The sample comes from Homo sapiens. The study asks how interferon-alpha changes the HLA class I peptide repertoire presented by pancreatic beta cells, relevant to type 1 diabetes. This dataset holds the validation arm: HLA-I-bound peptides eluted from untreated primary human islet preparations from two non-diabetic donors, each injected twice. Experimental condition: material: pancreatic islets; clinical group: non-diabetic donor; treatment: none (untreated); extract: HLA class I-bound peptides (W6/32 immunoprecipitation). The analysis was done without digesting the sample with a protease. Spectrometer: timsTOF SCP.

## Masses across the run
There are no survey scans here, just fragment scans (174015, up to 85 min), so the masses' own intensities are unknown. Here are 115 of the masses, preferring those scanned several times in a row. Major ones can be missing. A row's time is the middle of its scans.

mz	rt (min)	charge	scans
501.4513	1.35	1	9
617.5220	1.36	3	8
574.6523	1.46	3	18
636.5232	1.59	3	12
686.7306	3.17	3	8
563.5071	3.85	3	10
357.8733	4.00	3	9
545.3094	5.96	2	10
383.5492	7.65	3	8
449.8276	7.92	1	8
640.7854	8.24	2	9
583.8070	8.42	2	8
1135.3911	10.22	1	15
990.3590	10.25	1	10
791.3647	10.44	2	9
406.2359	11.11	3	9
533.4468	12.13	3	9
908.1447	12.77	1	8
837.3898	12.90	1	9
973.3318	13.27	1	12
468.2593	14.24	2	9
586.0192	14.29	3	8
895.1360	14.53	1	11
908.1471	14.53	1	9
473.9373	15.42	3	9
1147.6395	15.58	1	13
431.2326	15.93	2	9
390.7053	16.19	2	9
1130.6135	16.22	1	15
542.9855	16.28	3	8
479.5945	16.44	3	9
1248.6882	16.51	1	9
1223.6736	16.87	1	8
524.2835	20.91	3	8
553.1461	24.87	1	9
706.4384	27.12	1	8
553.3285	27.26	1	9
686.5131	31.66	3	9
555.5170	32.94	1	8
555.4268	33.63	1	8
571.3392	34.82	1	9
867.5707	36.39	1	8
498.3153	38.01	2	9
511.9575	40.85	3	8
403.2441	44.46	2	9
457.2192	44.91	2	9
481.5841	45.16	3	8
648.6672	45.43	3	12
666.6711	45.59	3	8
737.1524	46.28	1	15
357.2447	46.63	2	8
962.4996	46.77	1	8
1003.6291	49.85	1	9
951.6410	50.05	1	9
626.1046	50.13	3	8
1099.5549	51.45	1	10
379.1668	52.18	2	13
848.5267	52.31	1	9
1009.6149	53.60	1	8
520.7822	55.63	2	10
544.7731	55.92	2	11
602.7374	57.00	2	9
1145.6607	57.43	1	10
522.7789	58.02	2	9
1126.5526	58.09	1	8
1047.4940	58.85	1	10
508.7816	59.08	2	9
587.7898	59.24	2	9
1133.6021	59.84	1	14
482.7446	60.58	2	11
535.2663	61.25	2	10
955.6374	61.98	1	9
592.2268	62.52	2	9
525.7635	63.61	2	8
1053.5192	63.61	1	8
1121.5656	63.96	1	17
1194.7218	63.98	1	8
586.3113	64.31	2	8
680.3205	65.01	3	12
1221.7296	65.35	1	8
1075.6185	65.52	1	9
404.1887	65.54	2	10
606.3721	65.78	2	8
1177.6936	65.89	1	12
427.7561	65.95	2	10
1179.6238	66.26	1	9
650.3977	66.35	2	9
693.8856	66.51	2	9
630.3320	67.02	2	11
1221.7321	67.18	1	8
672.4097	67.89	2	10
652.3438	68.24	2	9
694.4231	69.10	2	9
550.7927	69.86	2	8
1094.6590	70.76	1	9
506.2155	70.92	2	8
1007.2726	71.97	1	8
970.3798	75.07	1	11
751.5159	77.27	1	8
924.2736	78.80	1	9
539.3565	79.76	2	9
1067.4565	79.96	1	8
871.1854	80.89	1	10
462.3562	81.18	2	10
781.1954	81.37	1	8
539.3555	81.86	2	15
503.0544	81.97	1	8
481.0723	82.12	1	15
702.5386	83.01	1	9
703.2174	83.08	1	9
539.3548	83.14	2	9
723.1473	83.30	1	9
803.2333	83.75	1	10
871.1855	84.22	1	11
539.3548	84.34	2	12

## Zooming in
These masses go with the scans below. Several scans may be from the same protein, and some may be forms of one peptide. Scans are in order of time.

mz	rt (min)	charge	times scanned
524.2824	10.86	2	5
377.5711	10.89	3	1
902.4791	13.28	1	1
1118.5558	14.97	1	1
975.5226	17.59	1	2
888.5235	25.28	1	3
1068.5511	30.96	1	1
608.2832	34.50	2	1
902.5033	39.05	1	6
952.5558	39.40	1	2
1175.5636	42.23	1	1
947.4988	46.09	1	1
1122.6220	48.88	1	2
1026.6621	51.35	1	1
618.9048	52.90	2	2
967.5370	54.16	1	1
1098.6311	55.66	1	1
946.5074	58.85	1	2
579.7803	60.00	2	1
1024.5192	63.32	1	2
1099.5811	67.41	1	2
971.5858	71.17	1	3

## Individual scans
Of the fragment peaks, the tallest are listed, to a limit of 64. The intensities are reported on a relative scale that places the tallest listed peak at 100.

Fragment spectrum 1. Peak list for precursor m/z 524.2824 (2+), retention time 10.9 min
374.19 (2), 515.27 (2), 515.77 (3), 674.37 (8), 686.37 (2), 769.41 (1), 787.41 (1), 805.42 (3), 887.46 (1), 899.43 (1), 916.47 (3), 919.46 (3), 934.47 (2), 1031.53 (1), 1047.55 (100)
Interpretation: KNMPSKTEL (0.99)
Peak identities: b3 (374.19) | prec-H2O(2+) (515.27) | prec-NH3(2+) (515.77) | y6 (674.37) | b6 (686.37) | b7-H2O (769.41) | b7 (787.41) | y7 (805.42) | b8-NH3 (899.43) | b8 (916.47) | y8 (919.46) | prec (1047.55)

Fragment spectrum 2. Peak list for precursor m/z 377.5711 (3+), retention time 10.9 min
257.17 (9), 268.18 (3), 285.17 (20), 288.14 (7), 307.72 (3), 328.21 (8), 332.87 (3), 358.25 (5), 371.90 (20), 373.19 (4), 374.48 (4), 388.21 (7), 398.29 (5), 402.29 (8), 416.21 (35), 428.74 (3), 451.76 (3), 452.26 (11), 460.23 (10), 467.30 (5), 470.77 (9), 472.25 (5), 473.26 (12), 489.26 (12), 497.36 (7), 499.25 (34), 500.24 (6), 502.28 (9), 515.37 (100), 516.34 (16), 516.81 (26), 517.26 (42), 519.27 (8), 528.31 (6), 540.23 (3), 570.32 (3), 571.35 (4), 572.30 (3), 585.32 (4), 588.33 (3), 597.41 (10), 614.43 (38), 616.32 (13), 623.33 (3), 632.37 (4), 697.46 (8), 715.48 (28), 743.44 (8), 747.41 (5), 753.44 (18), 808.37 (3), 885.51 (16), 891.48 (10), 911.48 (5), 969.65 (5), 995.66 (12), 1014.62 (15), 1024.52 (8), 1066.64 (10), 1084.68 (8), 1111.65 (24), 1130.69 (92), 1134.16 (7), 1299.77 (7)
Interpretation: RQMTVIRKV (0.99)
Peak identities: a2 (257.17) | b2 (285.17) | y5(2+) (307.72) | y6(2+) (358.25) | prec-NH3(3+) (371.90) | a3 (388.21) | internal IRK (398.29) | y3 (402.29) | b3 (416.21) | internal QMTV (460.23) | a4 (489.26) | y4-H2O (497.36) | b4-H2O (499.25) | b4-NH3 (500.24) | y4 (515.37) | b4 (517.26) | a5 (588.33) | y5-NH3 (597.41) | y5 (614.43) | b5 (616.32) | y6-H2O (697.46) | y6 (715.48) | b7 (885.51) | prec (1130.69)

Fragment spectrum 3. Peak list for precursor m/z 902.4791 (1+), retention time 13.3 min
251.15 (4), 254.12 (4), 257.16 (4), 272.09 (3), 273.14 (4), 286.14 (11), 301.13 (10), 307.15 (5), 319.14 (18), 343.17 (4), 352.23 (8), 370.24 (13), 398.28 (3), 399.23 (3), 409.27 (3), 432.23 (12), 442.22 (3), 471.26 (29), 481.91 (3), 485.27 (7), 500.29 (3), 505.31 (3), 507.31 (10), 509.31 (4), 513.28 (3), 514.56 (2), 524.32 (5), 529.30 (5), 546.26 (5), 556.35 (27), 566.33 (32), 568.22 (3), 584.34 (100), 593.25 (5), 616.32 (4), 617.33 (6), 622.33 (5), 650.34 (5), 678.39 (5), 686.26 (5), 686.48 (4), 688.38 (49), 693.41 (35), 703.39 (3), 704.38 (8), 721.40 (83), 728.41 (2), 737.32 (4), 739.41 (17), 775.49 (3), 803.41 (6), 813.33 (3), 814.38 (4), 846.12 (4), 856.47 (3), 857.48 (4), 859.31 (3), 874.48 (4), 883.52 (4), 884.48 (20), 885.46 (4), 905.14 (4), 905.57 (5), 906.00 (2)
Interpretation: VDAGKLHY (0.99)
Peak identities: internal LH (251.15) | internal AGK (257.16) | b3 (286.14) | y2-H2O (301.13) | y2 (319.14) | b4 (343.17) | internal AGKL (370.24) | y3 (432.23) | b5 (471.26) | a6 (556.35) | b6-H2O (566.33) | b6 (584.34) | y6 (688.38) | a7 (693.41) | b7-H2O (703.39) | b7-NH3 (704.38) | b7 (721.40) | y7 (803.41) | prec-H2O (884.48) | prec-NH3 (885.46)

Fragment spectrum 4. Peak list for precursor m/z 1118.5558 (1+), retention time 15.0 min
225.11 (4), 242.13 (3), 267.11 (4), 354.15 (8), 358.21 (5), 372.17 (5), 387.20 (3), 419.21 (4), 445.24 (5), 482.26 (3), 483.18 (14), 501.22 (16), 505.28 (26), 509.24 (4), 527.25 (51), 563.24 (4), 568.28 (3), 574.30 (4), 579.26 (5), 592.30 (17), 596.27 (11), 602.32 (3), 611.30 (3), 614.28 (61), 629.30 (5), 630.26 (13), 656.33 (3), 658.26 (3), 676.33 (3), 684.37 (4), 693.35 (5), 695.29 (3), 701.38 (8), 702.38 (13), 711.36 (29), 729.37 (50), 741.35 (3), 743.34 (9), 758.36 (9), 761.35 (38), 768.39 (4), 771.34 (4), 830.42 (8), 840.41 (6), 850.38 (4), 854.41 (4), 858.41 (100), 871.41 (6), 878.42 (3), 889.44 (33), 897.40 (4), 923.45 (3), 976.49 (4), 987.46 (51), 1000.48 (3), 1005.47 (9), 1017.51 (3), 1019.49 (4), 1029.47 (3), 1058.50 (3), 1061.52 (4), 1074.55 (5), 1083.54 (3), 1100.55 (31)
Interpretation: TQKFSHEEI (0.99)
Peak identities: internal HE (267.11) | b3 (358.21) | internal FSH (372.17) | internal SHEE (483.18) | internal FSHE (501.22) | b4 (505.28) | y4-H2O (509.24) | y4 (527.25) | b5-H2O (574.30) | b5 (592.30) | y5-H2O (596.27) | y5 (614.28) | a6 (701.38) | b6-H2O (711.36) | b6 (729.37) | y6 (761.35) | a7 (830.42) | b7-H2O (840.41) | b7 (858.41) | y7 (889.44) | b8 (987.46) | y8-NH3 (1000.48) | y8 (1017.51)

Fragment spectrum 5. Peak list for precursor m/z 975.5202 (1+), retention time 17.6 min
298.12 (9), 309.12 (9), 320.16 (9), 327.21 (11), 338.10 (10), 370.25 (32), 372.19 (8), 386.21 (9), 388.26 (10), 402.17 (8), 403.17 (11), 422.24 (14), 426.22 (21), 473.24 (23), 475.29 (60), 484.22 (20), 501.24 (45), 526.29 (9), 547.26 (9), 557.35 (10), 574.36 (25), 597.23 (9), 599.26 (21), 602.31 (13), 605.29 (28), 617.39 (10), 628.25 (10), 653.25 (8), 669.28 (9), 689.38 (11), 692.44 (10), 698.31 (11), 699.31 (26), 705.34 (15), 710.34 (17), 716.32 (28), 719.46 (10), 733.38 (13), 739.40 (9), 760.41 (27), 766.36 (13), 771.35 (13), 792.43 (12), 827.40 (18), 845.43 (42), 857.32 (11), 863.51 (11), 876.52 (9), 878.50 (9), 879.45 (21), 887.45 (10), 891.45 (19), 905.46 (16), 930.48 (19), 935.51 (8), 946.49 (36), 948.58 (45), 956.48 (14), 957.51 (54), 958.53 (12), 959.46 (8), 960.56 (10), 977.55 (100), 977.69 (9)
Interpretation: SQADVSQKL (0.99)
Peak identities: y3-H2O (370.25) | y3 (388.26) | b4 (402.17) | y4 (475.29) | b5-NH3 (484.22) | b5 (501.24) | y5-NH3 (557.35) | y5 (574.36) | y6 (689.38) | b7-H2O (698.31) | b7-NH3 (699.31) | b7 (716.32) | y7 (760.41) | b8-NH3 (827.40) | prec-H2O (957.51) | prec-H2O+i (958.53)

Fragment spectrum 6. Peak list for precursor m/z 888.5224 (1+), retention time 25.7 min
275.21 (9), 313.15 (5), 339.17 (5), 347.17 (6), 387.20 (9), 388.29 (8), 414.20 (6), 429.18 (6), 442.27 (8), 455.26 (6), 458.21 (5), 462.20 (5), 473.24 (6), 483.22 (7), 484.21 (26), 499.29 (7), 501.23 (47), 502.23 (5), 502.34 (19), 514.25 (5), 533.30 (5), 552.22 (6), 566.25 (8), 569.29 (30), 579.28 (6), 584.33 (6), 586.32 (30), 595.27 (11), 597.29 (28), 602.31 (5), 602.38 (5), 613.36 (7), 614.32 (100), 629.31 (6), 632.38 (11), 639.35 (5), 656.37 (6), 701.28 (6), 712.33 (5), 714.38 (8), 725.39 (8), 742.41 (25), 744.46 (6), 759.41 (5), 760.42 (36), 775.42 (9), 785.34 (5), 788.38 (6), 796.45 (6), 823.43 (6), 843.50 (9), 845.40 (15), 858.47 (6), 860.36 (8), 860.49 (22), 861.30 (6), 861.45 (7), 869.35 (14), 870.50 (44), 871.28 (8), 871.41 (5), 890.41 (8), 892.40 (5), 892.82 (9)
Interpretation: SGLENIKK (0.60) / KEDQIKK (0.30)
Peak identities (best match): y2 (275.21) | b4 (387.20) | y3 (388.29) | internal GLEN (414.20) | a5 (473.24) | b5-H2O (483.22) | b5-NH3 (484.21) | b5 (501.23) | b5+i (502.23) | y4 (502.34) | a6 (586.32) | b6-NH3 (597.29) | y5-H2O (613.36) | b6 (614.32) | b7-NH3 (725.39) | b7 (742.41) | y6 (744.46) | prec-H2O (870.50)

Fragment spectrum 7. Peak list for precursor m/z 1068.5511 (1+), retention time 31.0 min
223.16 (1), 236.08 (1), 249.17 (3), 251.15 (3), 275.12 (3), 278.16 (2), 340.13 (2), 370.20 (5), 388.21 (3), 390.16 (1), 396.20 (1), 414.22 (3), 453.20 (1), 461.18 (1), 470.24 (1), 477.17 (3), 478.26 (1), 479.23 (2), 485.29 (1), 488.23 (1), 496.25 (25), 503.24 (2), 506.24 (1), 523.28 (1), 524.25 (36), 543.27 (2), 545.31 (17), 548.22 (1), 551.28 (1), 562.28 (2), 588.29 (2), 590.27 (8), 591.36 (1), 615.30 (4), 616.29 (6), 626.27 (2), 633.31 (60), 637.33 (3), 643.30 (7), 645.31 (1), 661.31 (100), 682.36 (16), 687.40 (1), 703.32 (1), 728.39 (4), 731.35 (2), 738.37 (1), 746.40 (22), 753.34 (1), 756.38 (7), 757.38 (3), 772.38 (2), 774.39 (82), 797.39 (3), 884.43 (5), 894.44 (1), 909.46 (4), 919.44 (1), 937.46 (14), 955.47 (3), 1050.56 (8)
Interpretation: ALSDHHIYL (0.99)
Peak identities: internal HI-CO (223.16) | internal HI (251.15) | internal HH (275.12) | internal SDH (340.13) | internal HHI (388.21) | internal DHH (390.16) | internal HIY (414.22) | a5 (496.25) | internal DHHI (503.24) | b5-H2O (506.24) | b5 (524.25) | y4 (545.31) | a6 (633.31) | b6-H2O (643.30) | b6 (661.31) | y5 (682.36) | a7 (746.40) | b7-H2O (756.38) | b7-H2O+i (757.38) | b7 (774.39) | y7 (884.43) | a8 (909.46) | b8-H2O (919.44) | b8 (937.46)

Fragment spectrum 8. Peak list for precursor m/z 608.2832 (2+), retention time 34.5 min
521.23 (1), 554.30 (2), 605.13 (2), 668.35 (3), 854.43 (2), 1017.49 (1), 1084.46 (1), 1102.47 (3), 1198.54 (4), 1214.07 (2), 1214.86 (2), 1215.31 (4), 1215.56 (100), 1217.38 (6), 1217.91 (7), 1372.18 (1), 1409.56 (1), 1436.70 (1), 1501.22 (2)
Interpretation: [-17.0265]-QSYWNHREL (0.90)
Peak identities: y4 (554.30) | y5 (668.35) | y6 (854.43) | y7 (1017.49) | b8 (1084.46) | prec (1215.56)

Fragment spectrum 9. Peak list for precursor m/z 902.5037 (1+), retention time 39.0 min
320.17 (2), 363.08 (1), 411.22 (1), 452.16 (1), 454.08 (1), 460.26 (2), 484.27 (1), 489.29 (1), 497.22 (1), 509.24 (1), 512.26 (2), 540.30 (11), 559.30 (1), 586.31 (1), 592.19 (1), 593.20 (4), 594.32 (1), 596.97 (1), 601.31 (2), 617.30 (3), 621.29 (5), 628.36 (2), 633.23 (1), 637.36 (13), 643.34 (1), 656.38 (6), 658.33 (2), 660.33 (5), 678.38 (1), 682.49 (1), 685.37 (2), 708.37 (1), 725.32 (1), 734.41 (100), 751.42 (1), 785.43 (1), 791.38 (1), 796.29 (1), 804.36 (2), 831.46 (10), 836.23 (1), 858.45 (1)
Interpretation: APPPPPVEV (0.99)
Peak identities: b5 (460.26) | y5 (540.30) | y6 (637.36) | b7 (656.38) | y7 (734.41) | b8 (785.43) | y8 (831.46)

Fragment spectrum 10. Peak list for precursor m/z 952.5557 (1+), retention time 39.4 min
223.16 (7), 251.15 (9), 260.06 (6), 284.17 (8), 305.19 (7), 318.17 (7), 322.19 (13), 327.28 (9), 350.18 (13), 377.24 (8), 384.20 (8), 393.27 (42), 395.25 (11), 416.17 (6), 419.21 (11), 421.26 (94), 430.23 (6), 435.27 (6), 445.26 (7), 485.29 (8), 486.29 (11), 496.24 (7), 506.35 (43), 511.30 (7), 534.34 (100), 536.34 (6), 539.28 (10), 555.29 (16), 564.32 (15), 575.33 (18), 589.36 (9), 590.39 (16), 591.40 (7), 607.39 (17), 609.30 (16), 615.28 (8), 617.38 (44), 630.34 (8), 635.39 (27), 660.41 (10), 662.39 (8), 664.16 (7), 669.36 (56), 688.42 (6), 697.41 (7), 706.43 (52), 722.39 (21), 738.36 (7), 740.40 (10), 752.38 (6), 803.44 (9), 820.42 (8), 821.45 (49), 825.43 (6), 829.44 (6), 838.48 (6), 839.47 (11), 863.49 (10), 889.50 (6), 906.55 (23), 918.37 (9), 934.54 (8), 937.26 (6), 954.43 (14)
Interpretation: VLAHITADI (0.99)
Peak identities: internal HI-CO (223.16) | internal HI (251.15) | y3 (318.17) | internal LAH (322.19) | a4 (393.27) | y4 (419.21) | b4 (421.26) | internal LAHI (435.27) | a5 (506.35) | b5 (534.34) | a6 (607.39) | b6-H2O (617.38) | b6 (635.39) | y6 (669.36) | b7-H2O (688.42) | b7 (706.43) | y7-H2O (722.39) | y7 (740.40) | b8-H2O (803.44) | b8 (821.45) | prec-H2O (934.54)

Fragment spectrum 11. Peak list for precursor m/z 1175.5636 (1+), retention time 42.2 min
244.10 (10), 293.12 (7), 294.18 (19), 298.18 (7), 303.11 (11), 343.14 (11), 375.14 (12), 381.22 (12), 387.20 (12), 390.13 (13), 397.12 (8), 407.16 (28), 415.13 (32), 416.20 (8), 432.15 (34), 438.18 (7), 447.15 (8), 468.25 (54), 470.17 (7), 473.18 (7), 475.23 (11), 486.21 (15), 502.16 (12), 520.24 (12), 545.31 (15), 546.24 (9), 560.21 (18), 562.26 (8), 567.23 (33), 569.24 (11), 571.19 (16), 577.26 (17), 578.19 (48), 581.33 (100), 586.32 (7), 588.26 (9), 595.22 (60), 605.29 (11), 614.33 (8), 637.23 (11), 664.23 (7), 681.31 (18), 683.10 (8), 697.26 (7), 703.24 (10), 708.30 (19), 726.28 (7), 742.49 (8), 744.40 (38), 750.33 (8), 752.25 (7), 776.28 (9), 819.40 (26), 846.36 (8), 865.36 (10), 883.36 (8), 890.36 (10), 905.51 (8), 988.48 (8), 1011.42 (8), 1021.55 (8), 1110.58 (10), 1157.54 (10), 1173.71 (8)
Interpretation: GMNEYLSSFK (0.99)
Peak identities: internal NE (244.10) | internal EY (293.12) | y2 (294.18) | b3 (303.11) | internal MNE (375.14) | y3 (381.22) | internal NEY (407.16) | b4 (432.15) | y4 (468.25) | internal NEYL (520.24) | a5 (567.23) | b5-NH3 (578.19) | y5 (581.33) | b5 (595.22) | b6 (708.30) | y6 (744.40) | b9-H2O (1011.42) | prec-H2O (1157.54)

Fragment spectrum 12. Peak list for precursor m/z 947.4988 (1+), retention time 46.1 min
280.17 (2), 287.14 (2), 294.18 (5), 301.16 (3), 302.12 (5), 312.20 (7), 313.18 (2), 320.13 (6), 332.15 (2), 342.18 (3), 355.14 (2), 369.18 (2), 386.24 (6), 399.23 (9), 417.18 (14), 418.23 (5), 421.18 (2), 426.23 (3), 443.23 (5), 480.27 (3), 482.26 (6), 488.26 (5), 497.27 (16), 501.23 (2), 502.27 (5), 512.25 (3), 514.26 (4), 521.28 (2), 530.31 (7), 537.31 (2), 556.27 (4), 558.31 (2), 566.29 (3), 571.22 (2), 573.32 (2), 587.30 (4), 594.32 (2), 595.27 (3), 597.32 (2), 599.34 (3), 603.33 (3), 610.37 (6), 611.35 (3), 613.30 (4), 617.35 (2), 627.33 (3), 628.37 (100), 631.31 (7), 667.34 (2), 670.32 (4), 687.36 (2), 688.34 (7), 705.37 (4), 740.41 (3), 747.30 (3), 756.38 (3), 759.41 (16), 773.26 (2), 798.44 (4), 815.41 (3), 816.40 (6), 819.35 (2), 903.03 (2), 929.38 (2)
Interpretation: STMPITGQL (0.99)
Peak identities: internal TGQ (287.14) | internal PIT-H2O (294.18) | internal PIT (312.20) | b3 (320.13) | internal MPI (342.18) | b4 (417.18) | y4 (418.23) | internal TMPI (443.23) | internal PITGQ (497.27) | b5-H2O (512.25) | a6 (603.33) | b6-H2O (613.30) | y6 (628.37) | b6 (631.31) | b7 (688.34) | y7 (759.41) | b8 (816.40)

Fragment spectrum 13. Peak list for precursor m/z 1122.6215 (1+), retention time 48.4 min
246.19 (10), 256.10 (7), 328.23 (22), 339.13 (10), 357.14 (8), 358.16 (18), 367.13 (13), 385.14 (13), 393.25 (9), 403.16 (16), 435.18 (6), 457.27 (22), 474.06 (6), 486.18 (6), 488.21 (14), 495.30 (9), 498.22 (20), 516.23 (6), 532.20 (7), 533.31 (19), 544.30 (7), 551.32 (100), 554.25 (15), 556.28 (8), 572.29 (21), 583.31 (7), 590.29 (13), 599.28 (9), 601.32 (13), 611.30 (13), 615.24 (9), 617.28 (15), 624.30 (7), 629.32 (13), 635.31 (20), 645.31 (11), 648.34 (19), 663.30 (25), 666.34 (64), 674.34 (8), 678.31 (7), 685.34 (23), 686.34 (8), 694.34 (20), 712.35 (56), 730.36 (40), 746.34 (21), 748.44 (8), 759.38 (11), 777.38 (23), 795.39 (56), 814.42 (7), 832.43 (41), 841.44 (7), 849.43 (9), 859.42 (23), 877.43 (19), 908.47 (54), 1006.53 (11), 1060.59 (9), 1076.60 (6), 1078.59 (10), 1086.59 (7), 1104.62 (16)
Interpretation: TLLEDGTFKV (0.99)
Peak identities: y2 (246.19) | b3 (328.23) | internal LED (358.16) | y3 (393.25) | b4 (457.27) | y5-H2O (533.31) | a5 (544.30) | y5 (551.32) | b5 (572.29) | a6 (601.32) | b6-H2O (611.30) | b6 (629.32) | y6-H2O (648.34) | y6 (666.34) | b7-H2O (712.35) | b7 (730.36) | y7-H2O (777.38) | y7 (795.39) | a8 (849.43) | b8-H2O (859.42) | b8 (877.43) | y8 (908.47) | prec-H2O (1104.62)

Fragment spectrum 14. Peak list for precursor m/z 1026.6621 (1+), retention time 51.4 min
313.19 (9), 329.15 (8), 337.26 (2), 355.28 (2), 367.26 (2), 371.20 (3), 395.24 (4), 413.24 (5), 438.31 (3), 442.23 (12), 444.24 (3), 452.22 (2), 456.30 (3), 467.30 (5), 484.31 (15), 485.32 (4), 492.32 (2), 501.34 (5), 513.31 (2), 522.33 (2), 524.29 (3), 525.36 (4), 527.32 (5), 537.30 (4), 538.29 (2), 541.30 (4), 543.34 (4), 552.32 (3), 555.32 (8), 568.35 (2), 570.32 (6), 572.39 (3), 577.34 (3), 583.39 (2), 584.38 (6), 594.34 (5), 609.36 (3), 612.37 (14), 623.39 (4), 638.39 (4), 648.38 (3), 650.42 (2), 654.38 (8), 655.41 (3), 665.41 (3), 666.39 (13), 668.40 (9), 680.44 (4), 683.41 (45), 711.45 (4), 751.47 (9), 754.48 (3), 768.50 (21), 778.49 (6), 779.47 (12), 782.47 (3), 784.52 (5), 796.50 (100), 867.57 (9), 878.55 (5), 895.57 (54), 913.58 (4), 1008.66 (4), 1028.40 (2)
Interpretation: KLLEQALVI (0.99)
Peak identities: internal QAL (313.19) | internal EQA (329.15) | b3 (355.28) | internal LEQ (371.20) | internal LEQA (442.23) | b4-NH3 (467.30) | b4 (484.31) | b4+i (485.32) | y5 (543.34) | a5 (584.38) | b5-H2O (594.34) | b5 (612.37) | y6-H2O (654.38) | a6 (655.41) | b6-H2O (665.41) | b6-NH3 (666.39) | b6 (683.41) | a7 (768.50) | b7-H2O (778.49) | b7-NH3 (779.47) | b7 (796.50) | a8 (867.57) | b8-NH3 (878.55) | b8 (895.57) | prec-H2O (1008.66)

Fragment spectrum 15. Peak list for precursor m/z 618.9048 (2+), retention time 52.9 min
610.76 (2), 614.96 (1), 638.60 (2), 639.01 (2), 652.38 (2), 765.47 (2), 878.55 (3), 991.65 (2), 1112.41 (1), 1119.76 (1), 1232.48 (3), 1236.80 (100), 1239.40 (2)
Interpretation: RLLPGDIILKV (0.90)
Peak identities: b6 (652.38) | b7 (765.47) | b8 (878.55) | b9 (991.65) | b10 (1119.76) | prec (1236.80)

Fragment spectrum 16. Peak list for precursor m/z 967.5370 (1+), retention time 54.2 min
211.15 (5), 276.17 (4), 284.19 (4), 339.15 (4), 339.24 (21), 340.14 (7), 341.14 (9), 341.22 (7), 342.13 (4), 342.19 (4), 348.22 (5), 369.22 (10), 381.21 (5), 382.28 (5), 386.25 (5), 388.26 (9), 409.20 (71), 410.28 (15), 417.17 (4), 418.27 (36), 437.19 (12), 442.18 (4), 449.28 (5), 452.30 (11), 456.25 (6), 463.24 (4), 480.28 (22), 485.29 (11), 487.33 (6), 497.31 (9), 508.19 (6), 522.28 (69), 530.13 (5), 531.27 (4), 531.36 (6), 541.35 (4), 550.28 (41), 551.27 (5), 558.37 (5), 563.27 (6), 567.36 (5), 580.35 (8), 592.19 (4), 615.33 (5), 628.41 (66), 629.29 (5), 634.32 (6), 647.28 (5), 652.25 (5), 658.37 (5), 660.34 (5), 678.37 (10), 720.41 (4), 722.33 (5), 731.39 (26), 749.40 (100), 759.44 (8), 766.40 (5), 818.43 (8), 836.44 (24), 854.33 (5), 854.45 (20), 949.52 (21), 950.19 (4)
Interpretation: [-17.0265]-QPMPLKASL (0.99)
Peak identities: internal PL (211.15) | internal PLK (339.24) | b3 (340.14) | internal MPL (342.19) | a4 (409.20) | internal PLKA (410.28) | y4 (418.27) | b4 (437.19) | internal PLKAS (497.31) | a5 (522.28) | y5 (531.36) | b5 (550.28) | b5+i (551.27) | y6 (628.41) | b6-H2O (660.34) | b6 (678.37) | b7-H2O (731.39) | b7 (749.40) | y7 (759.44) | b8-H2O (818.43) | b8 (836.44) | prec-H2O (949.52)

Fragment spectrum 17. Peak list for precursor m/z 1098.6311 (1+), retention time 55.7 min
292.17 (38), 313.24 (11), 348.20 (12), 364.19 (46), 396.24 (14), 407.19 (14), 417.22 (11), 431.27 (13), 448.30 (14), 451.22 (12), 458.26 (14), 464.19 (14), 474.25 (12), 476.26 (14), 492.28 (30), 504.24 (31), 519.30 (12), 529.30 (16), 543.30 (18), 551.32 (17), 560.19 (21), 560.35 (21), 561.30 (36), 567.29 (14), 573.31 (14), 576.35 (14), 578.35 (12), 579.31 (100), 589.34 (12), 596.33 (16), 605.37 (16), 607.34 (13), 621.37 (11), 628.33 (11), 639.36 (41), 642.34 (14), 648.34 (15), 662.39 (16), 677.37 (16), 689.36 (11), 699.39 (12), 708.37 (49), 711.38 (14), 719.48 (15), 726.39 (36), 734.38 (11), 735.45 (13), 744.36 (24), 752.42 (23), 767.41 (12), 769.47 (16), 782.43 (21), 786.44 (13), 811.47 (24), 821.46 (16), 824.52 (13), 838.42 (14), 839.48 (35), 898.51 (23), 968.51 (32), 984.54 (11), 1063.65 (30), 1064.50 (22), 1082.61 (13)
Interpretation: SLYKSFLQL (0.99)
Peak identities: internal SFL (348.20) | b3 (364.19) | b4-H2O (474.25) | internal SFLQ (476.26) | b4 (492.28) | a5 (551.32) | b5-H2O (561.30) | b5 (579.31) | y5-H2O (589.34) | y5 (607.34) | b6-H2O (708.37) | b6 (726.39) | y6 (735.45) | a7 (811.47) | b7-H2O (821.46) | b7 (839.48) | y7 (898.51)

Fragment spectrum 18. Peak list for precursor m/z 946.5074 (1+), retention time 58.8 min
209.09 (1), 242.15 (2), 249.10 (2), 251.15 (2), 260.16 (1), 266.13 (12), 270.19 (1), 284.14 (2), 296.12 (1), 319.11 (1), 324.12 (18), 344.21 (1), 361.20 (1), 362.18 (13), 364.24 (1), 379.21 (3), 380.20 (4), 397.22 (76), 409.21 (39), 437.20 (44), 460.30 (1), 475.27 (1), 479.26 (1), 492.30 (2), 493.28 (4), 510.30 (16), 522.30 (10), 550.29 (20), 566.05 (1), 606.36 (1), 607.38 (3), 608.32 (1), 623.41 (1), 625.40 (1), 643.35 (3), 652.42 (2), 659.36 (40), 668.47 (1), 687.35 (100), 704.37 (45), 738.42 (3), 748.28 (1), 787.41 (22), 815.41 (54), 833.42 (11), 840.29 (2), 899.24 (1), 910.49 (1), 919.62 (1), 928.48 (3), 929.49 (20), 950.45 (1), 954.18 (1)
Interpretation: [-17.0265]-QPDLLHQL (0.99)
Peak identities: b2 (209.09) | y2-H2O (242.15) | internal LH (251.15) | y2 (260.16) | internal HQ (266.13) | a3 (296.12) | b3 (324.12) | internal LLH (364.24) | y3-H2O (379.21) | y3 (397.22) | a4 (409.21) | b4 (437.20) | internal DLLH (479.26) | y4-H2O (492.30) | y4-NH3 (493.28) | y4 (510.30) | a5 (522.30) | b5 (550.29) | y5-NH3 (606.36) | a6 (659.36) | b6 (687.35) | internal PDLLHQ (704.37) | y6 (738.42) | a7 (787.41) | b7 (815.41) | prec-H2O (928.48) | prec-NH3 (929.49)

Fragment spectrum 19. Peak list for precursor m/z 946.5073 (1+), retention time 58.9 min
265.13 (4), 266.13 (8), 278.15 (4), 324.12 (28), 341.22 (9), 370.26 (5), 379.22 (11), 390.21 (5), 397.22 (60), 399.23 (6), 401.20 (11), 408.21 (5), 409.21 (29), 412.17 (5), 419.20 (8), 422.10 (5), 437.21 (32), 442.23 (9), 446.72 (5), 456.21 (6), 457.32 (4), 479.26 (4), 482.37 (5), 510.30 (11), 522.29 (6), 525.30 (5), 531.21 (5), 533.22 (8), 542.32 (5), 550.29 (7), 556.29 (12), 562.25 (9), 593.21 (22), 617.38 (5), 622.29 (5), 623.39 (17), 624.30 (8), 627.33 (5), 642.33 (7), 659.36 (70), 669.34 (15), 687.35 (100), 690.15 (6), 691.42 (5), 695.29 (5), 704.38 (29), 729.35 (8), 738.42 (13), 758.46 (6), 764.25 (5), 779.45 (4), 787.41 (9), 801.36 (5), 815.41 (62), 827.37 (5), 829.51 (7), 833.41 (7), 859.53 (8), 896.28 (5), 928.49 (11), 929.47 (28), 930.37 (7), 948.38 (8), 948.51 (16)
The same precursor as scan 18 and at about the same time. Shared peaks include that scan's b3, b4, b5, b6, b7, y3, y4 and y6.
Interpretation: [-17.0265]-QPDLLHQL (0.99)
Peak identities: internal HQ (266.13) | b3 (324.12) | y3 (397.22) | a4 (409.21) | b4-H2O (419.20) | b4 (437.21) | internal DLLH (479.26) | y4 (510.30) | a5 (522.29) | b5 (550.29) | y5 (623.39) | a6 (659.36) | b6-H2O (669.34) | b6 (687.35) | internal PDLLHQ (704.38) | y6 (738.42) | a7 (787.41) | b7 (815.41) | prec-H2O (928.49) | prec-NH3 (929.47)

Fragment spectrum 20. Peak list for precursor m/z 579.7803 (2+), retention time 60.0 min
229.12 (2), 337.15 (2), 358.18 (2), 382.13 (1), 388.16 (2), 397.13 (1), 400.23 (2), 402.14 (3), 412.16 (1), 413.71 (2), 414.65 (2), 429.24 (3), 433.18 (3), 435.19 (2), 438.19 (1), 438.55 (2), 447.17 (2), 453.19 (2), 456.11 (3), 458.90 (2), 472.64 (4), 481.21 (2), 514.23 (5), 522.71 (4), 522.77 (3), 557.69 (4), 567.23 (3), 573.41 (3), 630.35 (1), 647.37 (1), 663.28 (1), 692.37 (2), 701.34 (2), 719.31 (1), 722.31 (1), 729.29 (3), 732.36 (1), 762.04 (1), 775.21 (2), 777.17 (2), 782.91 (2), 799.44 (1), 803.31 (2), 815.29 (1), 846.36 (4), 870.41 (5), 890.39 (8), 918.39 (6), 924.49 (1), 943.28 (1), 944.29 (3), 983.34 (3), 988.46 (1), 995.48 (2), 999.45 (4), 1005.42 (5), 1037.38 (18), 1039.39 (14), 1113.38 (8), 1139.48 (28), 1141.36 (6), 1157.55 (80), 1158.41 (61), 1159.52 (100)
Interpretation: unknown

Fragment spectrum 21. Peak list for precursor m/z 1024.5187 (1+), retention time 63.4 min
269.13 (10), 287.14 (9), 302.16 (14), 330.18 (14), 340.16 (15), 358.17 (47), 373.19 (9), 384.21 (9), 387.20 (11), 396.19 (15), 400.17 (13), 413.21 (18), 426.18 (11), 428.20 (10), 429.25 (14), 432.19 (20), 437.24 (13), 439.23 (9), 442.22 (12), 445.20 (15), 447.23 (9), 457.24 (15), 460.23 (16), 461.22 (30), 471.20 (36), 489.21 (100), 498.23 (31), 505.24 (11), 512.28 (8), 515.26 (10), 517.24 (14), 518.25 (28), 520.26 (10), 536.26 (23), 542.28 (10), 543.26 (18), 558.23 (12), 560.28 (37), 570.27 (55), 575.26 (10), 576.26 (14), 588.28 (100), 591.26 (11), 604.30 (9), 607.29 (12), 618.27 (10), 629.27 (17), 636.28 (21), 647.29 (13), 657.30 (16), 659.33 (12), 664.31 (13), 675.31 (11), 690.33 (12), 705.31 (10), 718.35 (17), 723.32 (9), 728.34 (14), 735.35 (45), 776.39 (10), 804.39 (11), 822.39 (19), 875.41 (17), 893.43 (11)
Interpretation: GASAAMVFSAL (0.99)
Peak identities: b4 (287.14) | internal AMV (302.16) | a5 (330.18) | b5-H2O (340.16) | b5 (358.17) | internal AAMV (373.19) | y4 (437.24) | a6 (461.22) | b6-H2O (471.20) | b6 (489.21) | a7 (560.28) | b7-H2O (570.27) | b7 (588.28) | b8 (735.35) | b9-H2O (804.39) | b9 (822.39) | b10-H2O (875.41) | b10 (893.43)

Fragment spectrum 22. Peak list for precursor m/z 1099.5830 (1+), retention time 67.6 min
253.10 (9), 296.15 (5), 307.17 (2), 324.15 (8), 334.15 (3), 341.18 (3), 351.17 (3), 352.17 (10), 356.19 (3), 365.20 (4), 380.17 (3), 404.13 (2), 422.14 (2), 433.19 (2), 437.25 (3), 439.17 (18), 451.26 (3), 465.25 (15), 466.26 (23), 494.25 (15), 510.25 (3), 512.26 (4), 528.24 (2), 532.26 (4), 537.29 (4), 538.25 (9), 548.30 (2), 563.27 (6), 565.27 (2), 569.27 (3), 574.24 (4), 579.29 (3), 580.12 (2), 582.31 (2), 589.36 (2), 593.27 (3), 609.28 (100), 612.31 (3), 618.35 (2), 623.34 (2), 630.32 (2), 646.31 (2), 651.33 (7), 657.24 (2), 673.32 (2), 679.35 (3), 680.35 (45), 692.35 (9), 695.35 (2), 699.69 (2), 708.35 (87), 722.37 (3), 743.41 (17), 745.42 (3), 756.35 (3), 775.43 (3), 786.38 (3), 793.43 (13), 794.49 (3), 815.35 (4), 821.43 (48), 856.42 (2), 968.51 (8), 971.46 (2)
Interpretation: GLWHDVIFI (0.90)
Peak identities: internal HD (253.10) | internal WH-CO (296.15) | internal WH (324.15) | internal HDV (352.17) | internal WHD (439.17) | internal HDVI (465.25) | a4 (466.26) | b4 (494.25) | internal WHDV (538.25) | b5 (609.28) | a6 (680.35) | b6 (708.35) | y6 (743.41) | a7 (793.43) | b7 (821.43) | b8 (968.51)

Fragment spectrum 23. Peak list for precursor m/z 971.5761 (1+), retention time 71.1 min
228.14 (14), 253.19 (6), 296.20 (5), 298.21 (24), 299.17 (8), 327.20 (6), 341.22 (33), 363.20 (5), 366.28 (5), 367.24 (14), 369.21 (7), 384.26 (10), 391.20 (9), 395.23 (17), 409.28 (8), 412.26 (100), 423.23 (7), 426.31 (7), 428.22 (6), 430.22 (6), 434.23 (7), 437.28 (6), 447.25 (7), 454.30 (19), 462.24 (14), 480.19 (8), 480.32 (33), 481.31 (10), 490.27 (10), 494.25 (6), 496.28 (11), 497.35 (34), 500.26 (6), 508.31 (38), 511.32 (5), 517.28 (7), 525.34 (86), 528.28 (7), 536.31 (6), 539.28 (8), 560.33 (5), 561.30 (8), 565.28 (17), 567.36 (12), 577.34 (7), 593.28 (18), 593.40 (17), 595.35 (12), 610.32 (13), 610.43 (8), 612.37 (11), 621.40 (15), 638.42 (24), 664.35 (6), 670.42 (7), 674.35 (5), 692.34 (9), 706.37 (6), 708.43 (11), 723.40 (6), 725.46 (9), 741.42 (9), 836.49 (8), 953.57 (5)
Interpretation: ALLNILSEV (0.90) / LLANLSIID (0.05)
Peak identities (best match): internal LN (228.14) | b3 (298.21) | internal LLN (341.22) | a4 (384.26) | b4-NH3 (395.23) | b4 (412.26) | y4 (447.25) | internal LLNI (454.30) | a5 (497.35) | b5-NH3 (508.31) | b5 (525.34) | y5 (560.33) | a6 (610.43) | b6-NH3 (621.40) | b6 (638.42) | b7-NH3 (708.43) | b7 (725.46) | b8-H2O (836.49) | prec-H2O (953.57)

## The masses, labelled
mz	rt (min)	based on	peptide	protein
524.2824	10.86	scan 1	KNMPSKTEL	CHD4
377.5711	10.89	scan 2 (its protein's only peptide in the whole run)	RQMTVIRKV	MRPL49 (rests on one peptide)
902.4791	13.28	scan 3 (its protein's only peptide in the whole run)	VDAGKLHY	GTF3C1 (rests on one peptide)
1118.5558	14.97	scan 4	TQKFSHEEI	ALDOA
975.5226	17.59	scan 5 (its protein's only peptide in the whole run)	SQADVSQKL	LZTS3 (rests on one peptide)
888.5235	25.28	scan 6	SGLENIKK (uncertain)	NMRAL1, if the peptide is right
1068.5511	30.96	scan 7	ALSDHHIYL	ALDOA
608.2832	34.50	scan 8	[-17.0265]-QSYWNHREL	CHD4
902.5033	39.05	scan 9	APPPPPVEV	CHD4
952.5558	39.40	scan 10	VLAHITADI	KDM5B
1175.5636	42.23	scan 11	GMNEYLSSFK	CHD4
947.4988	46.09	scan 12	STMPITGQL	MBD3
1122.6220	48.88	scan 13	TLLEDGTFKV	NMRAL1
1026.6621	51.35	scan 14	KLLEQALVI	CHD4 (or a close relative)
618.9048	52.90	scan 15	RLLPGDIILKV	LNX1
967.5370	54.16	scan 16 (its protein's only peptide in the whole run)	[-17.0265]-QPMPLKASL	TMED5 (rests on one peptide)
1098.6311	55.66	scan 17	SLYKSFLQL	ATP6V0C
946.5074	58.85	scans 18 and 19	[-17.0265]-QPDLLHQL	KDM5B (or a close relative)
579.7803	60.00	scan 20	unknown	-
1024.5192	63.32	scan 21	GASAAMVFSAL	ATP6V0C
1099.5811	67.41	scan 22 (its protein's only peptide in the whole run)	GLWHDVIFI	LAMA4 (rests on one peptide)
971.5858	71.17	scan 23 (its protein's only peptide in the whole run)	ALLNILSEV	UBA6 (rests on one peptide)

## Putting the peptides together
- Scans 1, 8, 9, 11 and 14: 5 peptides of Chromodomain-helicase-DNA-binding protein 4 (CHD4, Q14839). These scans cover residues 247-255, 669-677, 964-972, 1272-1281 and 1787-1795 of its 1912 residues. 1 of the peptides could also come from a close relative.
- Scans 4 and 7: 2 peptides of Fructose-bisphosphate aldolase A (ALDOA, P04075). These scans cover residues 216-224 and 241-249 of its 364 residues.
- Scans 10, 18 and 19: 2 peptides of Lysine-specific demethylase 5B (KDM5B, Q9UGL1). These scans cover residues 471-479 and 545-552 of its 1544 residues. 1 of the peptides could also come from a close relative.
- Scans 17 and 21: 2 peptides of V-type proton ATPase 16 kDa proteolipid subunit c (ATP6V0C, P27449). These scans cover residues 18-28 and 85-93 of its 155 residues.